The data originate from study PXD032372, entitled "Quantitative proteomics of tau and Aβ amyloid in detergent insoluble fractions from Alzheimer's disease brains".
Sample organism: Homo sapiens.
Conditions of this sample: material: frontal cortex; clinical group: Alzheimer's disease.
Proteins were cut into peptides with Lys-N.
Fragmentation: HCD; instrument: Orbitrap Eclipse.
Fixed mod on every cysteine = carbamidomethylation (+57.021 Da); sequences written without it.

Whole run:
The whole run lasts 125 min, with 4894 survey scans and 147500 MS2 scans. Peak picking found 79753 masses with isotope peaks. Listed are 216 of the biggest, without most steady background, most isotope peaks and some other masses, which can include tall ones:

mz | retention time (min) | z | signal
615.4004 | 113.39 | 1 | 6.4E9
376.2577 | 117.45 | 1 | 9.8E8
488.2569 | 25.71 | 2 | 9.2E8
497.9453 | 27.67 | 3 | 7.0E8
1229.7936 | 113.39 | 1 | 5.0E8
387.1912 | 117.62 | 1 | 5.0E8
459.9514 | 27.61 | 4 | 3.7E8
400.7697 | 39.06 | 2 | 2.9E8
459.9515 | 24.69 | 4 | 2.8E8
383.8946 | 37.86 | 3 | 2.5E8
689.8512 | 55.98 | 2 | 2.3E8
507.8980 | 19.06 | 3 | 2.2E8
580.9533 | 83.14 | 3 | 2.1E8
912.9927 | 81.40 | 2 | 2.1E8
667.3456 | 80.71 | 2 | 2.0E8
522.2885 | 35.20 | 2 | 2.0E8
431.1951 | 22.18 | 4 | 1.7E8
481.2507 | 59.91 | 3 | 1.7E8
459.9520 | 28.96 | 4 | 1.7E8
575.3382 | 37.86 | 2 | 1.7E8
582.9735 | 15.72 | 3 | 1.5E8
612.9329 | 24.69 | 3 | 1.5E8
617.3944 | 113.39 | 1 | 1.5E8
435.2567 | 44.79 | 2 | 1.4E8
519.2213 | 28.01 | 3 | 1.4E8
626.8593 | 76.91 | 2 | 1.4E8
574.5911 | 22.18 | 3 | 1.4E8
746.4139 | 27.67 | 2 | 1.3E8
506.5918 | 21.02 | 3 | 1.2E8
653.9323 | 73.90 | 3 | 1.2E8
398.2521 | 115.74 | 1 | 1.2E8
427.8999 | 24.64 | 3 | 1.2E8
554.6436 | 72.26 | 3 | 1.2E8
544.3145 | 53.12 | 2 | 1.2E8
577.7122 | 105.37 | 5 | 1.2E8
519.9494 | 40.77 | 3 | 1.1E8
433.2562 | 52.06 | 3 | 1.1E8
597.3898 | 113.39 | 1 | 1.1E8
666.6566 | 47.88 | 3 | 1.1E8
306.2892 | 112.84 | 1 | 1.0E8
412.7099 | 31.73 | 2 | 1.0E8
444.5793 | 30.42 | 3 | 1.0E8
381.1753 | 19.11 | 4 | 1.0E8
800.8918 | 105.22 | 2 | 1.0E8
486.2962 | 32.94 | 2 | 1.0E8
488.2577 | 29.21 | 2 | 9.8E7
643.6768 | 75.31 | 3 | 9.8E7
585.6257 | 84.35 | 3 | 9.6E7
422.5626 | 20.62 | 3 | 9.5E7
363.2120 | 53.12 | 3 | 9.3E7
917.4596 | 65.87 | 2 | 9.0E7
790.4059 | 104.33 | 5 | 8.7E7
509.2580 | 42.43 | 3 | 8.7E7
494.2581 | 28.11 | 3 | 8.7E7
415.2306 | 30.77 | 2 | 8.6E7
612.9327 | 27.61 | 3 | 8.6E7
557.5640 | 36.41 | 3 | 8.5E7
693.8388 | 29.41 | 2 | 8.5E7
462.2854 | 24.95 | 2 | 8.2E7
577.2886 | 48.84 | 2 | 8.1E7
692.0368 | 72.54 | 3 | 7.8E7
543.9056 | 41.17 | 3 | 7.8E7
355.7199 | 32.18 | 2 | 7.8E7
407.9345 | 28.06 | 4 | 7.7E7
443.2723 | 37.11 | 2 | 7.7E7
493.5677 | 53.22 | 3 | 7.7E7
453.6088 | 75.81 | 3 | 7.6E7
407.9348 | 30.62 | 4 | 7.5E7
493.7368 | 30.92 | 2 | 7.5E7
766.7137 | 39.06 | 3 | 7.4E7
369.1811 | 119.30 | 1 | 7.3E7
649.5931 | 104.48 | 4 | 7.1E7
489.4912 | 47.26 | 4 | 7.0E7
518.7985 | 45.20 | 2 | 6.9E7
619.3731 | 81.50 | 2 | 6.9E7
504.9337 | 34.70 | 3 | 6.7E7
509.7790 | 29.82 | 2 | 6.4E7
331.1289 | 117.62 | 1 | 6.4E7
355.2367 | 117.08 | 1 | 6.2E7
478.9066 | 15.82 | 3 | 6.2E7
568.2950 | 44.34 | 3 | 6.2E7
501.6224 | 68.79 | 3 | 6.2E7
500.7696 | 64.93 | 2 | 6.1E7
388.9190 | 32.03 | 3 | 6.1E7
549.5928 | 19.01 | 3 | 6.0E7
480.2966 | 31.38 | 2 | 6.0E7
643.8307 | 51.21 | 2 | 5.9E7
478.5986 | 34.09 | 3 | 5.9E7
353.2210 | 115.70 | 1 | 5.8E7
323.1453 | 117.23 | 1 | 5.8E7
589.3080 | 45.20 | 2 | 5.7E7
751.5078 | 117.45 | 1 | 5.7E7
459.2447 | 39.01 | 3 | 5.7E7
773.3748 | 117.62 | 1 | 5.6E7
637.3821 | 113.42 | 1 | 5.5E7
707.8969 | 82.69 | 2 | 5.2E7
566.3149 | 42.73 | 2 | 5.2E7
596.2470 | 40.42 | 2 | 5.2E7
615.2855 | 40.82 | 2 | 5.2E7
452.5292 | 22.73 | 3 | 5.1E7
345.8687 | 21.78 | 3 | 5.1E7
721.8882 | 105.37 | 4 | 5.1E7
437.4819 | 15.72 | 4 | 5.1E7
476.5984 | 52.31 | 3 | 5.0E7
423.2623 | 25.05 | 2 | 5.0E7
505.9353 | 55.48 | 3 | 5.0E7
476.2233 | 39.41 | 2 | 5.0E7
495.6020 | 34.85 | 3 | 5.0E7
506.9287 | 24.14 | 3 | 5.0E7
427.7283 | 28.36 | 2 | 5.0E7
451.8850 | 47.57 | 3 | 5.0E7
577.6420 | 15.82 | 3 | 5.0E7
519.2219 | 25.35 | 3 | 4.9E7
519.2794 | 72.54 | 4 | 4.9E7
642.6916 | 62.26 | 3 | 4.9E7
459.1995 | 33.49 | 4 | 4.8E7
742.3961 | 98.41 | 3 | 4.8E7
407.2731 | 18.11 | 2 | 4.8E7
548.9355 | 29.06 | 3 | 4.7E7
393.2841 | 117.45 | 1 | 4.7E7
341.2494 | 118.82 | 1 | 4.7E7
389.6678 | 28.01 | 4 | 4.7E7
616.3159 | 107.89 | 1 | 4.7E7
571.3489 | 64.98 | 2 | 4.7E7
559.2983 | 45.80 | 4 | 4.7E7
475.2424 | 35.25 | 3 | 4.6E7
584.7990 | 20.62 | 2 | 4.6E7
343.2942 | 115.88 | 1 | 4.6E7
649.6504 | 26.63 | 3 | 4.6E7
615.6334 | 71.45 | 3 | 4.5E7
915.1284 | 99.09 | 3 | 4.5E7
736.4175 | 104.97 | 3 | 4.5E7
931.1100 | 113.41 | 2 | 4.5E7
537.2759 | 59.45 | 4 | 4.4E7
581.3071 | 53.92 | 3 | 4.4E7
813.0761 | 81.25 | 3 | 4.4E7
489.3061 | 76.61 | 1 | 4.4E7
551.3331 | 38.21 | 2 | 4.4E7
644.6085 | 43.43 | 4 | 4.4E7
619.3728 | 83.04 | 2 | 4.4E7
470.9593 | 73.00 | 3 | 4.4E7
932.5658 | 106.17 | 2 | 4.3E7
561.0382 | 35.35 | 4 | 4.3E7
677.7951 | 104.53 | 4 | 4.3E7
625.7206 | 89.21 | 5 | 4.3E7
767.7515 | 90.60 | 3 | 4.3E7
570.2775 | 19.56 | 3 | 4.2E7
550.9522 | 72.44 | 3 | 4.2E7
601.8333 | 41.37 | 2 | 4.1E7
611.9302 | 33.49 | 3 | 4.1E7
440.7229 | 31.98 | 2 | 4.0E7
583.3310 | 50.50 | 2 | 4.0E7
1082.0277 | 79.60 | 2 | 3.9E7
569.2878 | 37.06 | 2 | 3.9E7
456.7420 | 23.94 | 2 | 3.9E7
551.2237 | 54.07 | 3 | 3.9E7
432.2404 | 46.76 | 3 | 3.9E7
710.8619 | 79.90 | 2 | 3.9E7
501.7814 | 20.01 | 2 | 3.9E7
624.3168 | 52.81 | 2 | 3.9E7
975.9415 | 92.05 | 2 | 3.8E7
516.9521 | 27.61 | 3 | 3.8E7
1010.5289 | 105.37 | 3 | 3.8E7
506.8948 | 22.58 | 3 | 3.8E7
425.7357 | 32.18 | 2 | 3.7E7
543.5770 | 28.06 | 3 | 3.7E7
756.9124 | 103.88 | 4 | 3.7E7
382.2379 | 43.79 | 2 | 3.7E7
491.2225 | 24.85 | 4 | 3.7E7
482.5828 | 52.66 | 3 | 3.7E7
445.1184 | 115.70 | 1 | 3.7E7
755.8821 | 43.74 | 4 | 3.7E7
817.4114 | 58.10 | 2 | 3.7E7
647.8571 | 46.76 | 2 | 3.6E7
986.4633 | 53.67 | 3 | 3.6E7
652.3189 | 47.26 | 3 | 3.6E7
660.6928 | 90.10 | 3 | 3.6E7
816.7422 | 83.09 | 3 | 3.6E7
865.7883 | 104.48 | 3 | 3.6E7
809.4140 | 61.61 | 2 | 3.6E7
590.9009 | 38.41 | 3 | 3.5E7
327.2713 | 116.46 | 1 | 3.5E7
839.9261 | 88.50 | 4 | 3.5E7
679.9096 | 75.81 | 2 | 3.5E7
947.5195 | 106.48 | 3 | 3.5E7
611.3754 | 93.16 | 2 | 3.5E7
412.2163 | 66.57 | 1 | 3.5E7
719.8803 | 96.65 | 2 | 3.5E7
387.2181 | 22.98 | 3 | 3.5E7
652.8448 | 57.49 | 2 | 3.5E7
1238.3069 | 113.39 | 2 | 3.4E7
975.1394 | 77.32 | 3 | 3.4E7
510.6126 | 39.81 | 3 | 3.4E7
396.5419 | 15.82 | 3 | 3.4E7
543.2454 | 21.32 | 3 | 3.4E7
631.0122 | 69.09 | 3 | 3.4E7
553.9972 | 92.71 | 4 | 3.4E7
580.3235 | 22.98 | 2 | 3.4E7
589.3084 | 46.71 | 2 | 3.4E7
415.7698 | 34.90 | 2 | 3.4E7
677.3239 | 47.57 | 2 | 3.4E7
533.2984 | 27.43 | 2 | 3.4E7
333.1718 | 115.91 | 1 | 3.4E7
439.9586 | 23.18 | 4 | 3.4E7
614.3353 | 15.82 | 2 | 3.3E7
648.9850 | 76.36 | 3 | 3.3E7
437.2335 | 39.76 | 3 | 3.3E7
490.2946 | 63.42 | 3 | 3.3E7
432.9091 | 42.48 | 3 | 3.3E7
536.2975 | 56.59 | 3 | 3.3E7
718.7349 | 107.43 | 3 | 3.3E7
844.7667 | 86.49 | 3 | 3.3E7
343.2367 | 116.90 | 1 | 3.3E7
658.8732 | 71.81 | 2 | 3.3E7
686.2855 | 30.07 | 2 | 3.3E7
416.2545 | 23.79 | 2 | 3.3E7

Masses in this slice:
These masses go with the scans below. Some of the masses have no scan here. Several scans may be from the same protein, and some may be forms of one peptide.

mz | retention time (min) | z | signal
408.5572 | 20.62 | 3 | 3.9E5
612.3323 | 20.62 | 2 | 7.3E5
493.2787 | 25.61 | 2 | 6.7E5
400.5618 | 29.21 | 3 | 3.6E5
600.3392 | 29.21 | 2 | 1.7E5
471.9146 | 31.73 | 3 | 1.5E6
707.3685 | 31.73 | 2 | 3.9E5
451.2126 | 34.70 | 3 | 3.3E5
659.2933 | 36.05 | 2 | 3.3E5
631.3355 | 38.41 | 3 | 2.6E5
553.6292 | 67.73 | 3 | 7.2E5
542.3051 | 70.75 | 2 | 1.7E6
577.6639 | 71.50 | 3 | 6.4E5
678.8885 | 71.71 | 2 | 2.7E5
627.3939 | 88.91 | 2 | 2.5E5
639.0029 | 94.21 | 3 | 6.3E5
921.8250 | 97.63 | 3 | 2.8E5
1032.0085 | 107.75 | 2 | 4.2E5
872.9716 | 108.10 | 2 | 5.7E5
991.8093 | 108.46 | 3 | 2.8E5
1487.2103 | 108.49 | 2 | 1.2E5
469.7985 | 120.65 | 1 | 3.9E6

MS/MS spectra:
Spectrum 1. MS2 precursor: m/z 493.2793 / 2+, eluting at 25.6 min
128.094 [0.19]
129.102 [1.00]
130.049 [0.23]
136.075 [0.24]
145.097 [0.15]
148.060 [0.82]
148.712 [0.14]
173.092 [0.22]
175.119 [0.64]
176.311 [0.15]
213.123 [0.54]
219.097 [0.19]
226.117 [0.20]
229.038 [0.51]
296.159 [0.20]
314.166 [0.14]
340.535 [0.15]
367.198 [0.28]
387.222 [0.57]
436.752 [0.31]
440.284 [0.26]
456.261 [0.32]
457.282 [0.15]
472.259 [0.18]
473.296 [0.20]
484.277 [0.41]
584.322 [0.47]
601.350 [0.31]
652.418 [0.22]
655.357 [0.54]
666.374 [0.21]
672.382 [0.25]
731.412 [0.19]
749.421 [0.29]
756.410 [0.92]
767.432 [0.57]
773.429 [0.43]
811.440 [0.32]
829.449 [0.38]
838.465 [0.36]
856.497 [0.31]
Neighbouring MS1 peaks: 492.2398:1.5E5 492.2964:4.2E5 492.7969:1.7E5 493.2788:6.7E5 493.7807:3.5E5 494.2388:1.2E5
Peak identities:
y1 +R 175.12
y4 +AAR 473.30
y5 +Q 601.35
y6 +A 672.38
y7 +T 773.43
y7^2 387.22
y8^2 +V 436.75
b2 +(ac)-AV 213.12
b3 +T 314.17
b8 811.44
y4-NH3 456.26
y5-NH3 584.32
y6-NH3 655.36
y7-NH3 756.41
b3-H2O 296.16
b4-H2O 367.20
parent-H2O^2 484.28
int. TA-CO 145.10
int. TA 173.09
Shortlist: {"(ac)-AVTAQAARR": "secure"}
Source protein: Phosphomannomutase 1 (PMM1, Q92871)

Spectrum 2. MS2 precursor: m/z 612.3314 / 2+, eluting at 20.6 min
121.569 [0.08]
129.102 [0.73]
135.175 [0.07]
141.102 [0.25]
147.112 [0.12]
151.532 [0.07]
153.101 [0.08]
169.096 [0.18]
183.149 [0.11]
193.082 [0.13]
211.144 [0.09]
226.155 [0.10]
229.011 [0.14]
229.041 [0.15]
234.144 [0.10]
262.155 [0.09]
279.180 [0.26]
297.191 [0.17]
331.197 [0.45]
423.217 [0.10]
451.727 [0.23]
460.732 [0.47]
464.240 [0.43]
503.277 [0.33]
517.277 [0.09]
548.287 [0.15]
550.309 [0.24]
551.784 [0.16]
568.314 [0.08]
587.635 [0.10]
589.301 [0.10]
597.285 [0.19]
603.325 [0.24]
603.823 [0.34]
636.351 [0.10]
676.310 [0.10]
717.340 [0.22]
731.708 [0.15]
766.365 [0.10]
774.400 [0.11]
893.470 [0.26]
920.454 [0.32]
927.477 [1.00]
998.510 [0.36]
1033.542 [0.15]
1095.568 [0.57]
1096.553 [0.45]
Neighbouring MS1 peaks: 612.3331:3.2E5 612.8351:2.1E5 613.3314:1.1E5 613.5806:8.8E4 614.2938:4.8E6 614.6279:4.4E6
Peak identities:
y1 +K 147.11
y2 +S 234.14
y3 +P 331.20
y6 +EQE 717.34
y8 +PI 927.48
y8^2 464.24
y9 +A 998.51
y10 +P 1095.57
y10^2 548.29
b2 +KP 226.16
b3 +A 297.19
b8 893.47
y1-H2O 129.10
b3-H2O 279.18
parent-H2O^2 603.33
parent-NH3^2 603.82
int. PA-CO 141.10
int. PA 169.10
int. PI-CO 183.15
int. PI 211.14
int. PIEQE 597.29
Shortlist: {"KPAPIEQEPSK": "secure"}
Source protein: Serine--tRNA ligase, cytoplasmic (SARS1, P49591)

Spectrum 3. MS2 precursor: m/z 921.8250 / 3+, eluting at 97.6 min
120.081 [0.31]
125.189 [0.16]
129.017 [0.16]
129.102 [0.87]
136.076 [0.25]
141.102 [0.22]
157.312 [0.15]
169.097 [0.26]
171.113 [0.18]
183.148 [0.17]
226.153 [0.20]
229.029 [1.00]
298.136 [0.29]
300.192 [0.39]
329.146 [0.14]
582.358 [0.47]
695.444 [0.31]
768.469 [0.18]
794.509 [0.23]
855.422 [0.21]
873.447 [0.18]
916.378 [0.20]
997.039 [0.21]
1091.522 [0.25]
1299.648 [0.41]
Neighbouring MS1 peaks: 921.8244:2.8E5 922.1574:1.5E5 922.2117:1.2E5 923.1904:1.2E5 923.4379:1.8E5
Peak identities:
y3 +PAL 300.19
y6 +GPK 582.36
y7 +L 695.44
y8 +V 794.51
b7 768.47
b12 1299.65
b16-H2O^2 855.42
Shortlist: {"KAQVEIVTDGEEPAEMIQVLGPKPAL picked at isotope +1": "uncertain"}
Source protein: Macrophage-capping protein (CAPG, P40121), if the peptide is right

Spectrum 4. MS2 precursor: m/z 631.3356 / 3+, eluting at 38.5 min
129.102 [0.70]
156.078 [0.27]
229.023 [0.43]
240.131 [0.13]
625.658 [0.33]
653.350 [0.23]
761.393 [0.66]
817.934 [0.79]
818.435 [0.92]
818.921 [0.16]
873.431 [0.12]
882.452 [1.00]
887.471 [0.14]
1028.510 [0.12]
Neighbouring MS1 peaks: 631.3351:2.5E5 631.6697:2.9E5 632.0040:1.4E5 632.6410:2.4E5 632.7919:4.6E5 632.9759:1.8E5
Peak identities:
y8 887.47
y11^2 +YVR 653.35
y13^2 +SE 761.39
y14^2 +L 817.93
y15^2 +E 882.45
b2-H2O 240.13
parent-NH3^3 625.66
y14^2 13C 818.44
Shortlist: {"KELSEYVRNQQTIGAR": "probable"}
Source protein: eIF5-mimic protein 2 (BZW1, Q7L1Q6)

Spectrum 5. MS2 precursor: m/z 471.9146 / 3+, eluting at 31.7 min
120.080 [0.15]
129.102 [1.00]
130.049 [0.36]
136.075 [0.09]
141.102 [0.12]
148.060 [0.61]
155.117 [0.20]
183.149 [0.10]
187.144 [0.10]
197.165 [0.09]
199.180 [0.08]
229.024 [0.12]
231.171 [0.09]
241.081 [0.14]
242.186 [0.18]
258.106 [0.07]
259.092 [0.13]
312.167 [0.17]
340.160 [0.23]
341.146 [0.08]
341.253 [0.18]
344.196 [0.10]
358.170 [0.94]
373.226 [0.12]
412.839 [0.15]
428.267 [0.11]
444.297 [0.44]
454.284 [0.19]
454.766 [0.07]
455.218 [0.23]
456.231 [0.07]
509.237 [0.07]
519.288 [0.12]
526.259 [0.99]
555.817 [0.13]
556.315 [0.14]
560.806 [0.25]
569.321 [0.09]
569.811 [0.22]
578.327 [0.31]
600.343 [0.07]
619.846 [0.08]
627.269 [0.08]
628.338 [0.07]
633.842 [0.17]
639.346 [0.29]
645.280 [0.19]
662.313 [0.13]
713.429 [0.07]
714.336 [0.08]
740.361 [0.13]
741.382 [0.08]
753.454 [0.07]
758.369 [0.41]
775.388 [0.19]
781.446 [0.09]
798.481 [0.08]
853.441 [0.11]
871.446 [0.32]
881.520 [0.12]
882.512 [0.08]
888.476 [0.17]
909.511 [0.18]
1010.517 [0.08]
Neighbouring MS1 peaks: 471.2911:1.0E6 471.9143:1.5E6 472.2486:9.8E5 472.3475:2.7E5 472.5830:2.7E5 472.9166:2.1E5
Peak identities:
y1 +E 148.06
y5 662.31
y6 +I 775.39
y7 +L 888.48
b4 358.17
b5 +P 455.22
b6 +A 526.26
b7 +L 639.35
b9^2 +IR 454.77
b10^2 +E 519.29
b11^2 +T 569.81
b12^2 +Q 633.84
y1-H2O 130.05
y2-H2O 258.11
y2-NH3 259.09
y5-NH3 645.28
y6-NH3 758.37
y7-NH3 871.45
b4-H2O 340.16
b4-NH3 341.15
b6-NH3 509.24
b11-H2O^2 560.81
Shortlist: {"KGGDPALIRETQE": "secure"}
Source protein: Serine--tRNA ligase, cytoplasmic (SARS1, P49591)

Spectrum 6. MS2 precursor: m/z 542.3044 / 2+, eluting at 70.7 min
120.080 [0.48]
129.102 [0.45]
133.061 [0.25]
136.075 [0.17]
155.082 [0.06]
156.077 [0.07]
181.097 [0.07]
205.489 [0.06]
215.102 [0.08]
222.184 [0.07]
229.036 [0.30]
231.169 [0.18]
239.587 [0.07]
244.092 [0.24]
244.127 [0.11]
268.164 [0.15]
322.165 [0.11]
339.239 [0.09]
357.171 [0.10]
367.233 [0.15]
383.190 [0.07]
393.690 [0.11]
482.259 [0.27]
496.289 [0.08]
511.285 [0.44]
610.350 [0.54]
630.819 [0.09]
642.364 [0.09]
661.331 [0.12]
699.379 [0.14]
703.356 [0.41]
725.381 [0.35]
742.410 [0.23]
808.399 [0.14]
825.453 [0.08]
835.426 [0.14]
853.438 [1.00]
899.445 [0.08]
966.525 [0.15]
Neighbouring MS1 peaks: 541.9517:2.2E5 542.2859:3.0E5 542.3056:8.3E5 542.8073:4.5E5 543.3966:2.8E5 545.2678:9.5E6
Peak identities:
y2 +LV 231.17
b2 +KD 244.13
b5 +PGL 511.29
b6 +V 610.35
b7 +D 725.38
b8 +Q 853.44
b9 +L 966.53
b8-H2O 835.43
int. PGL 268.16
int. PGLV 367.23
int. DPGL 383.19
int. PGLVD 482.26
Shortlist: {"KDPGLVDQLV": "secure"}
Source protein: Serine--tRNA ligase, cytoplasmic (SARS1, P49591)

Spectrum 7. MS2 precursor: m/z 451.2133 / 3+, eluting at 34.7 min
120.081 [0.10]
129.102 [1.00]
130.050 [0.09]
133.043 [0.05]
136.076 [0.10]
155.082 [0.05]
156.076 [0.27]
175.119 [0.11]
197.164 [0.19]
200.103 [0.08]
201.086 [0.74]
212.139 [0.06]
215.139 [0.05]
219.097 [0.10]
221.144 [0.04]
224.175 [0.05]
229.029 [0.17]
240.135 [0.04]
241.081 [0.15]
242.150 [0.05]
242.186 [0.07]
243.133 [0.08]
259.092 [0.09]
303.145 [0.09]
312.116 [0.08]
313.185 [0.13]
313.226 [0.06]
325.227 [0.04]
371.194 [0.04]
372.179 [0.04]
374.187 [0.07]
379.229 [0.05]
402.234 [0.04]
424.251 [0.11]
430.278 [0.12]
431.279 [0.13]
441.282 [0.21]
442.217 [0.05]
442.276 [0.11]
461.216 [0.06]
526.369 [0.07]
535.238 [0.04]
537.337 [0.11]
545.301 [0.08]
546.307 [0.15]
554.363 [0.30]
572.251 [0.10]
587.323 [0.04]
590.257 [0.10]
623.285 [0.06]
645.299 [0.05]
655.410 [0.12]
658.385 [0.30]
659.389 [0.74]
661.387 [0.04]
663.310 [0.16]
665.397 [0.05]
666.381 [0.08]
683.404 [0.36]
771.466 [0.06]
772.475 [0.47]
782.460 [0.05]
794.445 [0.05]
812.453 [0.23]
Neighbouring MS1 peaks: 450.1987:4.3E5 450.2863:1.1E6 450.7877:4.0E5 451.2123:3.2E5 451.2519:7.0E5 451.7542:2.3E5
Peak identities:
y1 +H 156.08
y2 +F 303.15
y4 +SA 461.22
y5 +E 590.26
b6 663.31
y5-H2O 572.25
b6-H2O 645.30
immonium F 120.08
immonium Y 136.08
Shortlist: {"KYQEGGVESAFH": "probable"}
Source protein: Macrophage-capping protein (CAPG, P40121)
Likely co-fragmented peptide: KLAQLEEA (2+), giving y2 219.10, b2 242.19, b3 313.23, b4 441.28, b5 554.36, b6 683.40, b7 812.45

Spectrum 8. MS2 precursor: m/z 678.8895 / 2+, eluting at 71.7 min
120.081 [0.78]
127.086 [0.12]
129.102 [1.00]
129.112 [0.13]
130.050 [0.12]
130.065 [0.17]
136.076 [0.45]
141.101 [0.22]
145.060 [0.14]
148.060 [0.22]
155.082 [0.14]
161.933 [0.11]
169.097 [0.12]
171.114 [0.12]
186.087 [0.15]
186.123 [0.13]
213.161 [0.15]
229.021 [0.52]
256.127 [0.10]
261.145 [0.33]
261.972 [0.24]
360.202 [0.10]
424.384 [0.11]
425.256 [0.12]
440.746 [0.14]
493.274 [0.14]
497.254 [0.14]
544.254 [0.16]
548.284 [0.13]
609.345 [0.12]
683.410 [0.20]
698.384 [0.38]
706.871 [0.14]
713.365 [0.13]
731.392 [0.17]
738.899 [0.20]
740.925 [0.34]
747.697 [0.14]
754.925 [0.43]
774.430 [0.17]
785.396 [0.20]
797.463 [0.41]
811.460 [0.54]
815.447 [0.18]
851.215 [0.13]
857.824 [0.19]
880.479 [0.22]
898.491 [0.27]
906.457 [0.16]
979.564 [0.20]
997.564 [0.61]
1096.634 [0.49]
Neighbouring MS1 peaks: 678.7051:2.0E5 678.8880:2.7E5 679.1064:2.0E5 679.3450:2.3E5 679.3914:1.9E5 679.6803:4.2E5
Peak identities:
y1 +E 148.06
y2 +L 261.15
b7 683.41
b9 +GG 797.46
b10 +T 898.49
b11 +V 997.56
b12 +V 1096.63
y1-H2O 130.05
b10-H2O 880.48
b10-H2O^2 440.75
b11-H2O 979.56
Shortlist: {"KAALEAVGGTVVLE": "probable"}
Source protein: Large ribosomal subunit protein bL12m (MRPL12, P52815)

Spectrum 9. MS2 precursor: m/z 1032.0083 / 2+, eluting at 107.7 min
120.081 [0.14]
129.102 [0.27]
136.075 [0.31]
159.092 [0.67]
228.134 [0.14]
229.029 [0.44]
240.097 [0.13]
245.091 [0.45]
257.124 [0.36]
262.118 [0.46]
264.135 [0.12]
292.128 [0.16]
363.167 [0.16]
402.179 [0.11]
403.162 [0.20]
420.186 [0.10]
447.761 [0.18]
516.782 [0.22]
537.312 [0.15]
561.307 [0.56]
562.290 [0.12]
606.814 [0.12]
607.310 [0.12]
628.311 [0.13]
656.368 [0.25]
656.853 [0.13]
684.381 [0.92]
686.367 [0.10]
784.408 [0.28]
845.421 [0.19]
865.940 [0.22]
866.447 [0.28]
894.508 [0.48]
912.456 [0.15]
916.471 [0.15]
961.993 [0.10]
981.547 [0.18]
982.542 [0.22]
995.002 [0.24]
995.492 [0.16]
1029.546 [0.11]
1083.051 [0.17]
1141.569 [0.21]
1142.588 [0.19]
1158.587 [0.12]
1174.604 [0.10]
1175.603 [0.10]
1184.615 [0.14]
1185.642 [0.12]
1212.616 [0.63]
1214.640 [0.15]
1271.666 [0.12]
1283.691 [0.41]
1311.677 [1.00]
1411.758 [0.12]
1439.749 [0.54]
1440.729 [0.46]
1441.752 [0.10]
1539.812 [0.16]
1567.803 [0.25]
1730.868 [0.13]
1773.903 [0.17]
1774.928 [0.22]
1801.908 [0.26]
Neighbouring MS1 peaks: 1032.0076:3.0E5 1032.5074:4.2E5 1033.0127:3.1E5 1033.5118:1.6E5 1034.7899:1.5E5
Peak identities:
y2 +WG 262.12
b5 537.31
b6 +F 684.38
b8 +PL 894.51
b9 +S 981.55
b10 +C 1141.57
b11 +A 1212.62
b11^2 606.81
b12 +V 1311.68
b13 +Q 1439.75
b14 +Q 1567.80
b14^2 784.41
b15 +Y 1730.87
b15^2 865.94
b16 +A 1801.91
b3-H2O 264.14
b10-H2O^2 562.29
a11 1184.62
a12 1283.69
a13 1411.76
a14 1539.81
a16 1773.90
int. VQ 228.13
int. QQ 257.12
int. QY 292.13
int. QYA 363.17
int. QQY 420.19
int. PLSCAV 628.31
immonium F 120.08
immonium Y 136.08
immonium W 159.09
b11^2 13C 607.31
b15^2 13C 866.45
Shortlist: {"(ac)-AAPRVFPLSCAVQQYAWG": "secure"}
Source protein: Mannose-6-phosphate isomerase (MPI, P34949)

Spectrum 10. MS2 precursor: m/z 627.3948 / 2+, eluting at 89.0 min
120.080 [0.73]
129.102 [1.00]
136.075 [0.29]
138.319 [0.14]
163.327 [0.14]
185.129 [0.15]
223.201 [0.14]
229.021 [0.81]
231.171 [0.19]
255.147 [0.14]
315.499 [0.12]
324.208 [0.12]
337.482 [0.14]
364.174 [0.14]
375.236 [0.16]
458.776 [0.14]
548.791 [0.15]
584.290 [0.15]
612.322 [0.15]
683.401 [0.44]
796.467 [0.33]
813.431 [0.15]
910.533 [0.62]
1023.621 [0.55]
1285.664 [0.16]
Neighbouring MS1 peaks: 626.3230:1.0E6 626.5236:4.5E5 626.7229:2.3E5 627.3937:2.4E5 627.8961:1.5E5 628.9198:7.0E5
Peak identities:
y2 +LV 231.17
b6 683.40
b8 +LN 910.53
b9 +L 1023.62
Shortlist: {"KVVVEQLNLLV": "probable"}
Source protein: Mannose-6-phosphate isomerase (MPI, P34949)

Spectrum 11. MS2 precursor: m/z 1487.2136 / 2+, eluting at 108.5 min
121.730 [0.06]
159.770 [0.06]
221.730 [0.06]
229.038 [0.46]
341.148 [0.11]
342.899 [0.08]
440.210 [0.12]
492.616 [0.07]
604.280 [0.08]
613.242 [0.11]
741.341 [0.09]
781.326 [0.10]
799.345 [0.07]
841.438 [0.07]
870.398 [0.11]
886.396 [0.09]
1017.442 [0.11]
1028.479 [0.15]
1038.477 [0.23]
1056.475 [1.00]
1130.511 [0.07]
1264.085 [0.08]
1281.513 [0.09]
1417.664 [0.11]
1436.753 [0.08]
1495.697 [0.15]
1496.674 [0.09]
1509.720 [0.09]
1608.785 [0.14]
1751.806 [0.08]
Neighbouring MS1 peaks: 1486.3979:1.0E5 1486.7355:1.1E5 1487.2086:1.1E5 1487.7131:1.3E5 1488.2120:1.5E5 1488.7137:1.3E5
Peak identities:
b7 741.34
b8 +E 870.40
b10 +SV 1056.48
b14 1495.70
b15 +L 1608.79
b10-H2O 1038.48
b24-NH3^2 1264.09
int. PEN 341.15
Shortlist: {"KEPVGDDESVPENVLSFDDLTADALANL": "uncertain"}
Source protein: Serine--tRNA ligase, cytoplasmic (SARS1, P49591), if the peptide is right

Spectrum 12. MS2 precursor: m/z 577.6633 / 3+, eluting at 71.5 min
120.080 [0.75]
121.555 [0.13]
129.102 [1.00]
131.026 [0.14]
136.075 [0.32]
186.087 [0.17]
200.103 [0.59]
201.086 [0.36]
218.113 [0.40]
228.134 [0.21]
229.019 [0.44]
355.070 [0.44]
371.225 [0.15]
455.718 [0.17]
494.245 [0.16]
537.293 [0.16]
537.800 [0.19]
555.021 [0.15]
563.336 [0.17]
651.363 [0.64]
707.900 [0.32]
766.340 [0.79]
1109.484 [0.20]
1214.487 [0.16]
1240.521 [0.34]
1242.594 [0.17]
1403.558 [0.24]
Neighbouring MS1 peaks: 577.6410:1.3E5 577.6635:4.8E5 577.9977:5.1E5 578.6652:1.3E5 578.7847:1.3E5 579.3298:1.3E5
Peak identities:
y2 +QA 218.11
b3 +KEI 371.23
b9^2 537.80
b11^2 +IN 651.36
b12^2 +L 707.90
y2-H2O 200.10
y2-NH3 201.09
immonium Y 136.08
Shortlist: {"KEIKNYIQGINLVQA": "probable"}
Source protein: Large ribosomal subunit protein bL12m (MRPL12, P52815)

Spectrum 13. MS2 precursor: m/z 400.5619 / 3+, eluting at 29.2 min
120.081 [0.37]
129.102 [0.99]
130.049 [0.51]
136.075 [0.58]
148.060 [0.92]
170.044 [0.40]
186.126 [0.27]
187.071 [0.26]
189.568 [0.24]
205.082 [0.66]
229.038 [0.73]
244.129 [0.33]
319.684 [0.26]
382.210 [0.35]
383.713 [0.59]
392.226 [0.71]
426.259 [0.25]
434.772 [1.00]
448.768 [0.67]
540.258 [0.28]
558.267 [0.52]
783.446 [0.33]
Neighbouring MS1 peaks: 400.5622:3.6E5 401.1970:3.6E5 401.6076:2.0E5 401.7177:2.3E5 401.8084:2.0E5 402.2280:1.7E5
Peak identities:
y1 +E 148.06
y2 +G 205.08
b6 783.45
b6^2 392.23
b7^2 +L 448.77
y1-H2O 130.05
y2-H2O 187.07
b5-NH3^2 319.68
b6-NH3^2 383.71
Shortlist: {"KLREQQLVGE": "probable"}
Source protein: Dystroglycan 1 (DAG1, Q14118)

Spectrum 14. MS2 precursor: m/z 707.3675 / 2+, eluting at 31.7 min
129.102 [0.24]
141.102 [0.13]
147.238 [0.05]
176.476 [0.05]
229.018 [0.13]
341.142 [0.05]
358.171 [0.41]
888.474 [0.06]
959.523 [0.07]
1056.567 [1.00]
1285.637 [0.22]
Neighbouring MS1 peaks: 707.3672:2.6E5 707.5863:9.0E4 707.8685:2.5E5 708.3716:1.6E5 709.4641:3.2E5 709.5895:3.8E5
Peak identities:
y7 888.47
y8 +A 959.52
y9 +P 1056.57
y12 +GGD 1285.64
b4 358.17
b4-NH3 341.14
Shortlist: {"KGGDPALIRETQE": "probable"}
Source protein: Serine--tRNA ligase, cytoplasmic (SARS1, P49591)

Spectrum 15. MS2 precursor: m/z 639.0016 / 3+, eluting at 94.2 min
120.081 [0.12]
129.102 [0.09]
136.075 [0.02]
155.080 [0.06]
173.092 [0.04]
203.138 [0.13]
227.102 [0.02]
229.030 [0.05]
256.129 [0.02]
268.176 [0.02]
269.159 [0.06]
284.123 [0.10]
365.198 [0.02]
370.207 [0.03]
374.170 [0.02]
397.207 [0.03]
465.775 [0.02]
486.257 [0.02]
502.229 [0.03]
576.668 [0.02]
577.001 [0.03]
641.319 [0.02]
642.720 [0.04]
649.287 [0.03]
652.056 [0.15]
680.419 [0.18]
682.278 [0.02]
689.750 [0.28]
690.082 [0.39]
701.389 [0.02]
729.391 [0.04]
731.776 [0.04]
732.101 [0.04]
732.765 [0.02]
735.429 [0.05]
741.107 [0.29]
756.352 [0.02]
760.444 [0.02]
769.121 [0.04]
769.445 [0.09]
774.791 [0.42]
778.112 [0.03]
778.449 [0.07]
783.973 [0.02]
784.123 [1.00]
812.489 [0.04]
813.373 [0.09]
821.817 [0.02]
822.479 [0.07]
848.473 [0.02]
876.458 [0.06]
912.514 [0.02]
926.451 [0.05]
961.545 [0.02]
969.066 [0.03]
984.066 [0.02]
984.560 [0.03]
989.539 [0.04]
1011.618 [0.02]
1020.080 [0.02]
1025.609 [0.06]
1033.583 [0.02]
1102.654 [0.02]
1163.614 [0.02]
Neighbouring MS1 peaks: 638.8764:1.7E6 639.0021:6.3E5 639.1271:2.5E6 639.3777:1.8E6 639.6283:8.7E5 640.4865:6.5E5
Peak identities:
y2 +HL 269.16
y3 +T 370.21
y6 +EAA 641.32
y7 +D 756.35
y8 +G 813.37
y9 +I 926.45
b6 729.39
b6^2 365.20
b7 +F 876.46
b8 +L 989.54
a8 961.55
immonium F 120.08
Shortlist: {"KVPEFQFLIGDEAATHL": "probable"}
Source protein: Mannose-6-phosphate isomerase (MPI, P34949)

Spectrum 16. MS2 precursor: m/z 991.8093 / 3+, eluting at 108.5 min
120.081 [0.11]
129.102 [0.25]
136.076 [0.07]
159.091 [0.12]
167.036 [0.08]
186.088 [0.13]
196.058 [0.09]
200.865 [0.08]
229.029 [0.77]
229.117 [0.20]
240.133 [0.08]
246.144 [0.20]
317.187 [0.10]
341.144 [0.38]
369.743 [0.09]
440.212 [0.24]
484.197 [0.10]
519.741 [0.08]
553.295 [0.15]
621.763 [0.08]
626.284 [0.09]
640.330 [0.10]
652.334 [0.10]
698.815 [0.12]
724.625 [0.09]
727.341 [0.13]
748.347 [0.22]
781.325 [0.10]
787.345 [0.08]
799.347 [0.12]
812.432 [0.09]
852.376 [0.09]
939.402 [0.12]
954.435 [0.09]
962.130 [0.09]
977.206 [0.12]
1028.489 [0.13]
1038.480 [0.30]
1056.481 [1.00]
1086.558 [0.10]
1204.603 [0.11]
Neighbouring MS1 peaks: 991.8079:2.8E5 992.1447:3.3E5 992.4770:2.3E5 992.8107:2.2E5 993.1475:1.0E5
Peak identities:
y2 +NL 246.14
b10 1056.48
b13^2 +PEN 698.82
b14^2 +V 748.35
y2-NH3 229.12
b2-H2O 240.13
b8-H2O 852.38
b9-H2O 939.40
b10-H2O^2 519.74
a10 1028.49
int. PEN 341.14
int. VPEN 440.21
int. PENVL 553.30
int. PENVLS 640.33
immonium F 120.08
Shortlist: {"KEPVGDDESVPENVLSFDDLTADALANL": "uncertain"}
Source protein: Serine--tRNA ligase, cytoplasmic (SARS1, P49591), if the peptide is right

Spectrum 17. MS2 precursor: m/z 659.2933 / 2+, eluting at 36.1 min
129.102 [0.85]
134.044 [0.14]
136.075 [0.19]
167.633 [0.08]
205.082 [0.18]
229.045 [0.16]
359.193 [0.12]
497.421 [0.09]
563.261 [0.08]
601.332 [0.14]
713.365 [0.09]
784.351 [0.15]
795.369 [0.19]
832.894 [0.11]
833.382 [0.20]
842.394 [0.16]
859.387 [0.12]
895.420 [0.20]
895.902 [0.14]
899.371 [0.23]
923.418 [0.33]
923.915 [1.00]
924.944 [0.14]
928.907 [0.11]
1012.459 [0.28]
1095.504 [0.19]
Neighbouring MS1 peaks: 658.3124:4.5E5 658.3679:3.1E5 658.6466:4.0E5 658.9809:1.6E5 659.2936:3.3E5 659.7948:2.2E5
Peak identities:
y1 +D 134.04
y2 +A 205.08
b7 784.35
b8 +D 899.37
b9 +L 1012.46
b10-H2O 1095.50
Shortlist: {"KEGNPEEDLTAD": "probable"}
Source protein: Macrophage-capping protein (CAPG, P40121)

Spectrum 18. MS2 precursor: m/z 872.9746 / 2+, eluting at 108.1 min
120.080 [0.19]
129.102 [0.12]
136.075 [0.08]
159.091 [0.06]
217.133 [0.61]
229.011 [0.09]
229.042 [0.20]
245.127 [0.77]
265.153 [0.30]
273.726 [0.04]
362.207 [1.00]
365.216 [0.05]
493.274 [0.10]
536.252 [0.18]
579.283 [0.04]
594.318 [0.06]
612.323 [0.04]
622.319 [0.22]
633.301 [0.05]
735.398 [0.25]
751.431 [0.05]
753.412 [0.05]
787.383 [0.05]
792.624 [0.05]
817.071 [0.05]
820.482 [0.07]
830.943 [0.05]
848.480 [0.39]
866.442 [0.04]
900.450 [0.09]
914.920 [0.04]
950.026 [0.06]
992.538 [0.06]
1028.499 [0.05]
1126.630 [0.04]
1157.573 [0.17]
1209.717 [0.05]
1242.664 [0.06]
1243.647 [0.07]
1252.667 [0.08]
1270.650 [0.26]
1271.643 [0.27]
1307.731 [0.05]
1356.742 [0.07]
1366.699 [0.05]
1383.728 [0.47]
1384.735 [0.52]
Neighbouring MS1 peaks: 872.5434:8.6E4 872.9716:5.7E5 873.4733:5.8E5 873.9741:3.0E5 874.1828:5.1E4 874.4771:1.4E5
Peak identities:
y2 +FV 265.15
y3 +P 362.21
b4 536.25
b5 +P 633.30
b7 +PG 787.38
b8 +L 900.45
b10 +QE 1157.57
b10^2 579.28
b11 +L 1270.65
b12 +I 1383.73
b12-NH3 1366.70
int. PPGL 365.22
int. PPGLQ 493.27
int. PPGLQE 622.32
immonium F 120.08
b11 13C 1271.64
b12 13C 1384.74
Shortlist: {"KEFMPPGLQELIPFV": "probable"}
Source protein: Serine--tRNA ligase, cytoplasmic (SARS1, P49591)

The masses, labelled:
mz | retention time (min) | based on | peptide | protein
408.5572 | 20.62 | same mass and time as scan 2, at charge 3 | KPAPIEQEPSK | SARS1
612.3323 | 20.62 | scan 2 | KPAPIEQEPSK | SARS1
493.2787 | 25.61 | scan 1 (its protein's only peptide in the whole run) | (ac)-AVTAQAARR | PMM1 (rests on one peptide)
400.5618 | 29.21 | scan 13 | KLREQQLVGE | DAG1
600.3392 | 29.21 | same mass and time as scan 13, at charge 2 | KLREQQLVGE | DAG1
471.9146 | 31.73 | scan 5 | KGGDPALIRETQE | SARS1
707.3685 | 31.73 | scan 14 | KGGDPALIRETQE | SARS1
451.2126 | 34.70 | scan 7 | KYQEGGVESAFH | CAPG
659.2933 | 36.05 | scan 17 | KEGNPEEDLTAD | CAPG
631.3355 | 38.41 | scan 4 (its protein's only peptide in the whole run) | KELSEYVRNQQTIGAR | BZW1 (rests on one peptide)
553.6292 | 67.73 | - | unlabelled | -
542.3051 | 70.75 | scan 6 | KDPGLVDQLV | SARS1
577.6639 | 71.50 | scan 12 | KEIKNYIQGINLVQA | MRPL12
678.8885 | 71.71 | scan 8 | KAALEAVGGTVVLE | MRPL12
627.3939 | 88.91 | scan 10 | KVVVEQLNLLV | MPI
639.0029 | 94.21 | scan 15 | KVPEFQFLIGDEAATHL | MPI
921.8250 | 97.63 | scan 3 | KAQVEIVTDGEEPAEMIQVLGPKPAL picked at isotope +1 (uncertain) | CAPG, if the peptide is right
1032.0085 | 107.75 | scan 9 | (ac)-AAPRVFPLSCAVQQYAWG | MPI
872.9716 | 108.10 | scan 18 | KEFMPPGLQELIPFV | SARS1
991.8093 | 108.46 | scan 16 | KEPVGDDESVPENVLSFDDLTADALANL (uncertain) | SARS1, if the peptide is right
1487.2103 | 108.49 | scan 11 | KEPVGDDESVPENVLSFDDLTADALANL (uncertain) | SARS1, if the peptide is right
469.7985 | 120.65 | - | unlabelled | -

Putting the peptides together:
- Scans 2, 5, 6, 14 and 18: 4 peptides of Serine--tRNA ligase, cytoplasmic (SARS1, P49591). These scans cover residues 12-24, 28-37 and 457-482 of its 514 residues. Scans 11 and 16 may belong here too.
- Scans 7 and 17: 2 peptides of Macrophage-capping protein (CAPG, P40121). These scans cover residues 115-126 and 231-242 of its 348 residues. Scan 3 may belong here too.
- Scans 8 and 12: 2 peptides of Large ribosomal subunit protein bL12m (MRPL12, P52815). These scans cover residues 147-161 and 185-198 of its 198 residues.
- Scans 9, 10 and 15: 3 peptides of Mannose-6-phosphate isomerase (MPI, P34949). These scans cover residues 2-19, 163-179 and 207-217 of its 423 residues.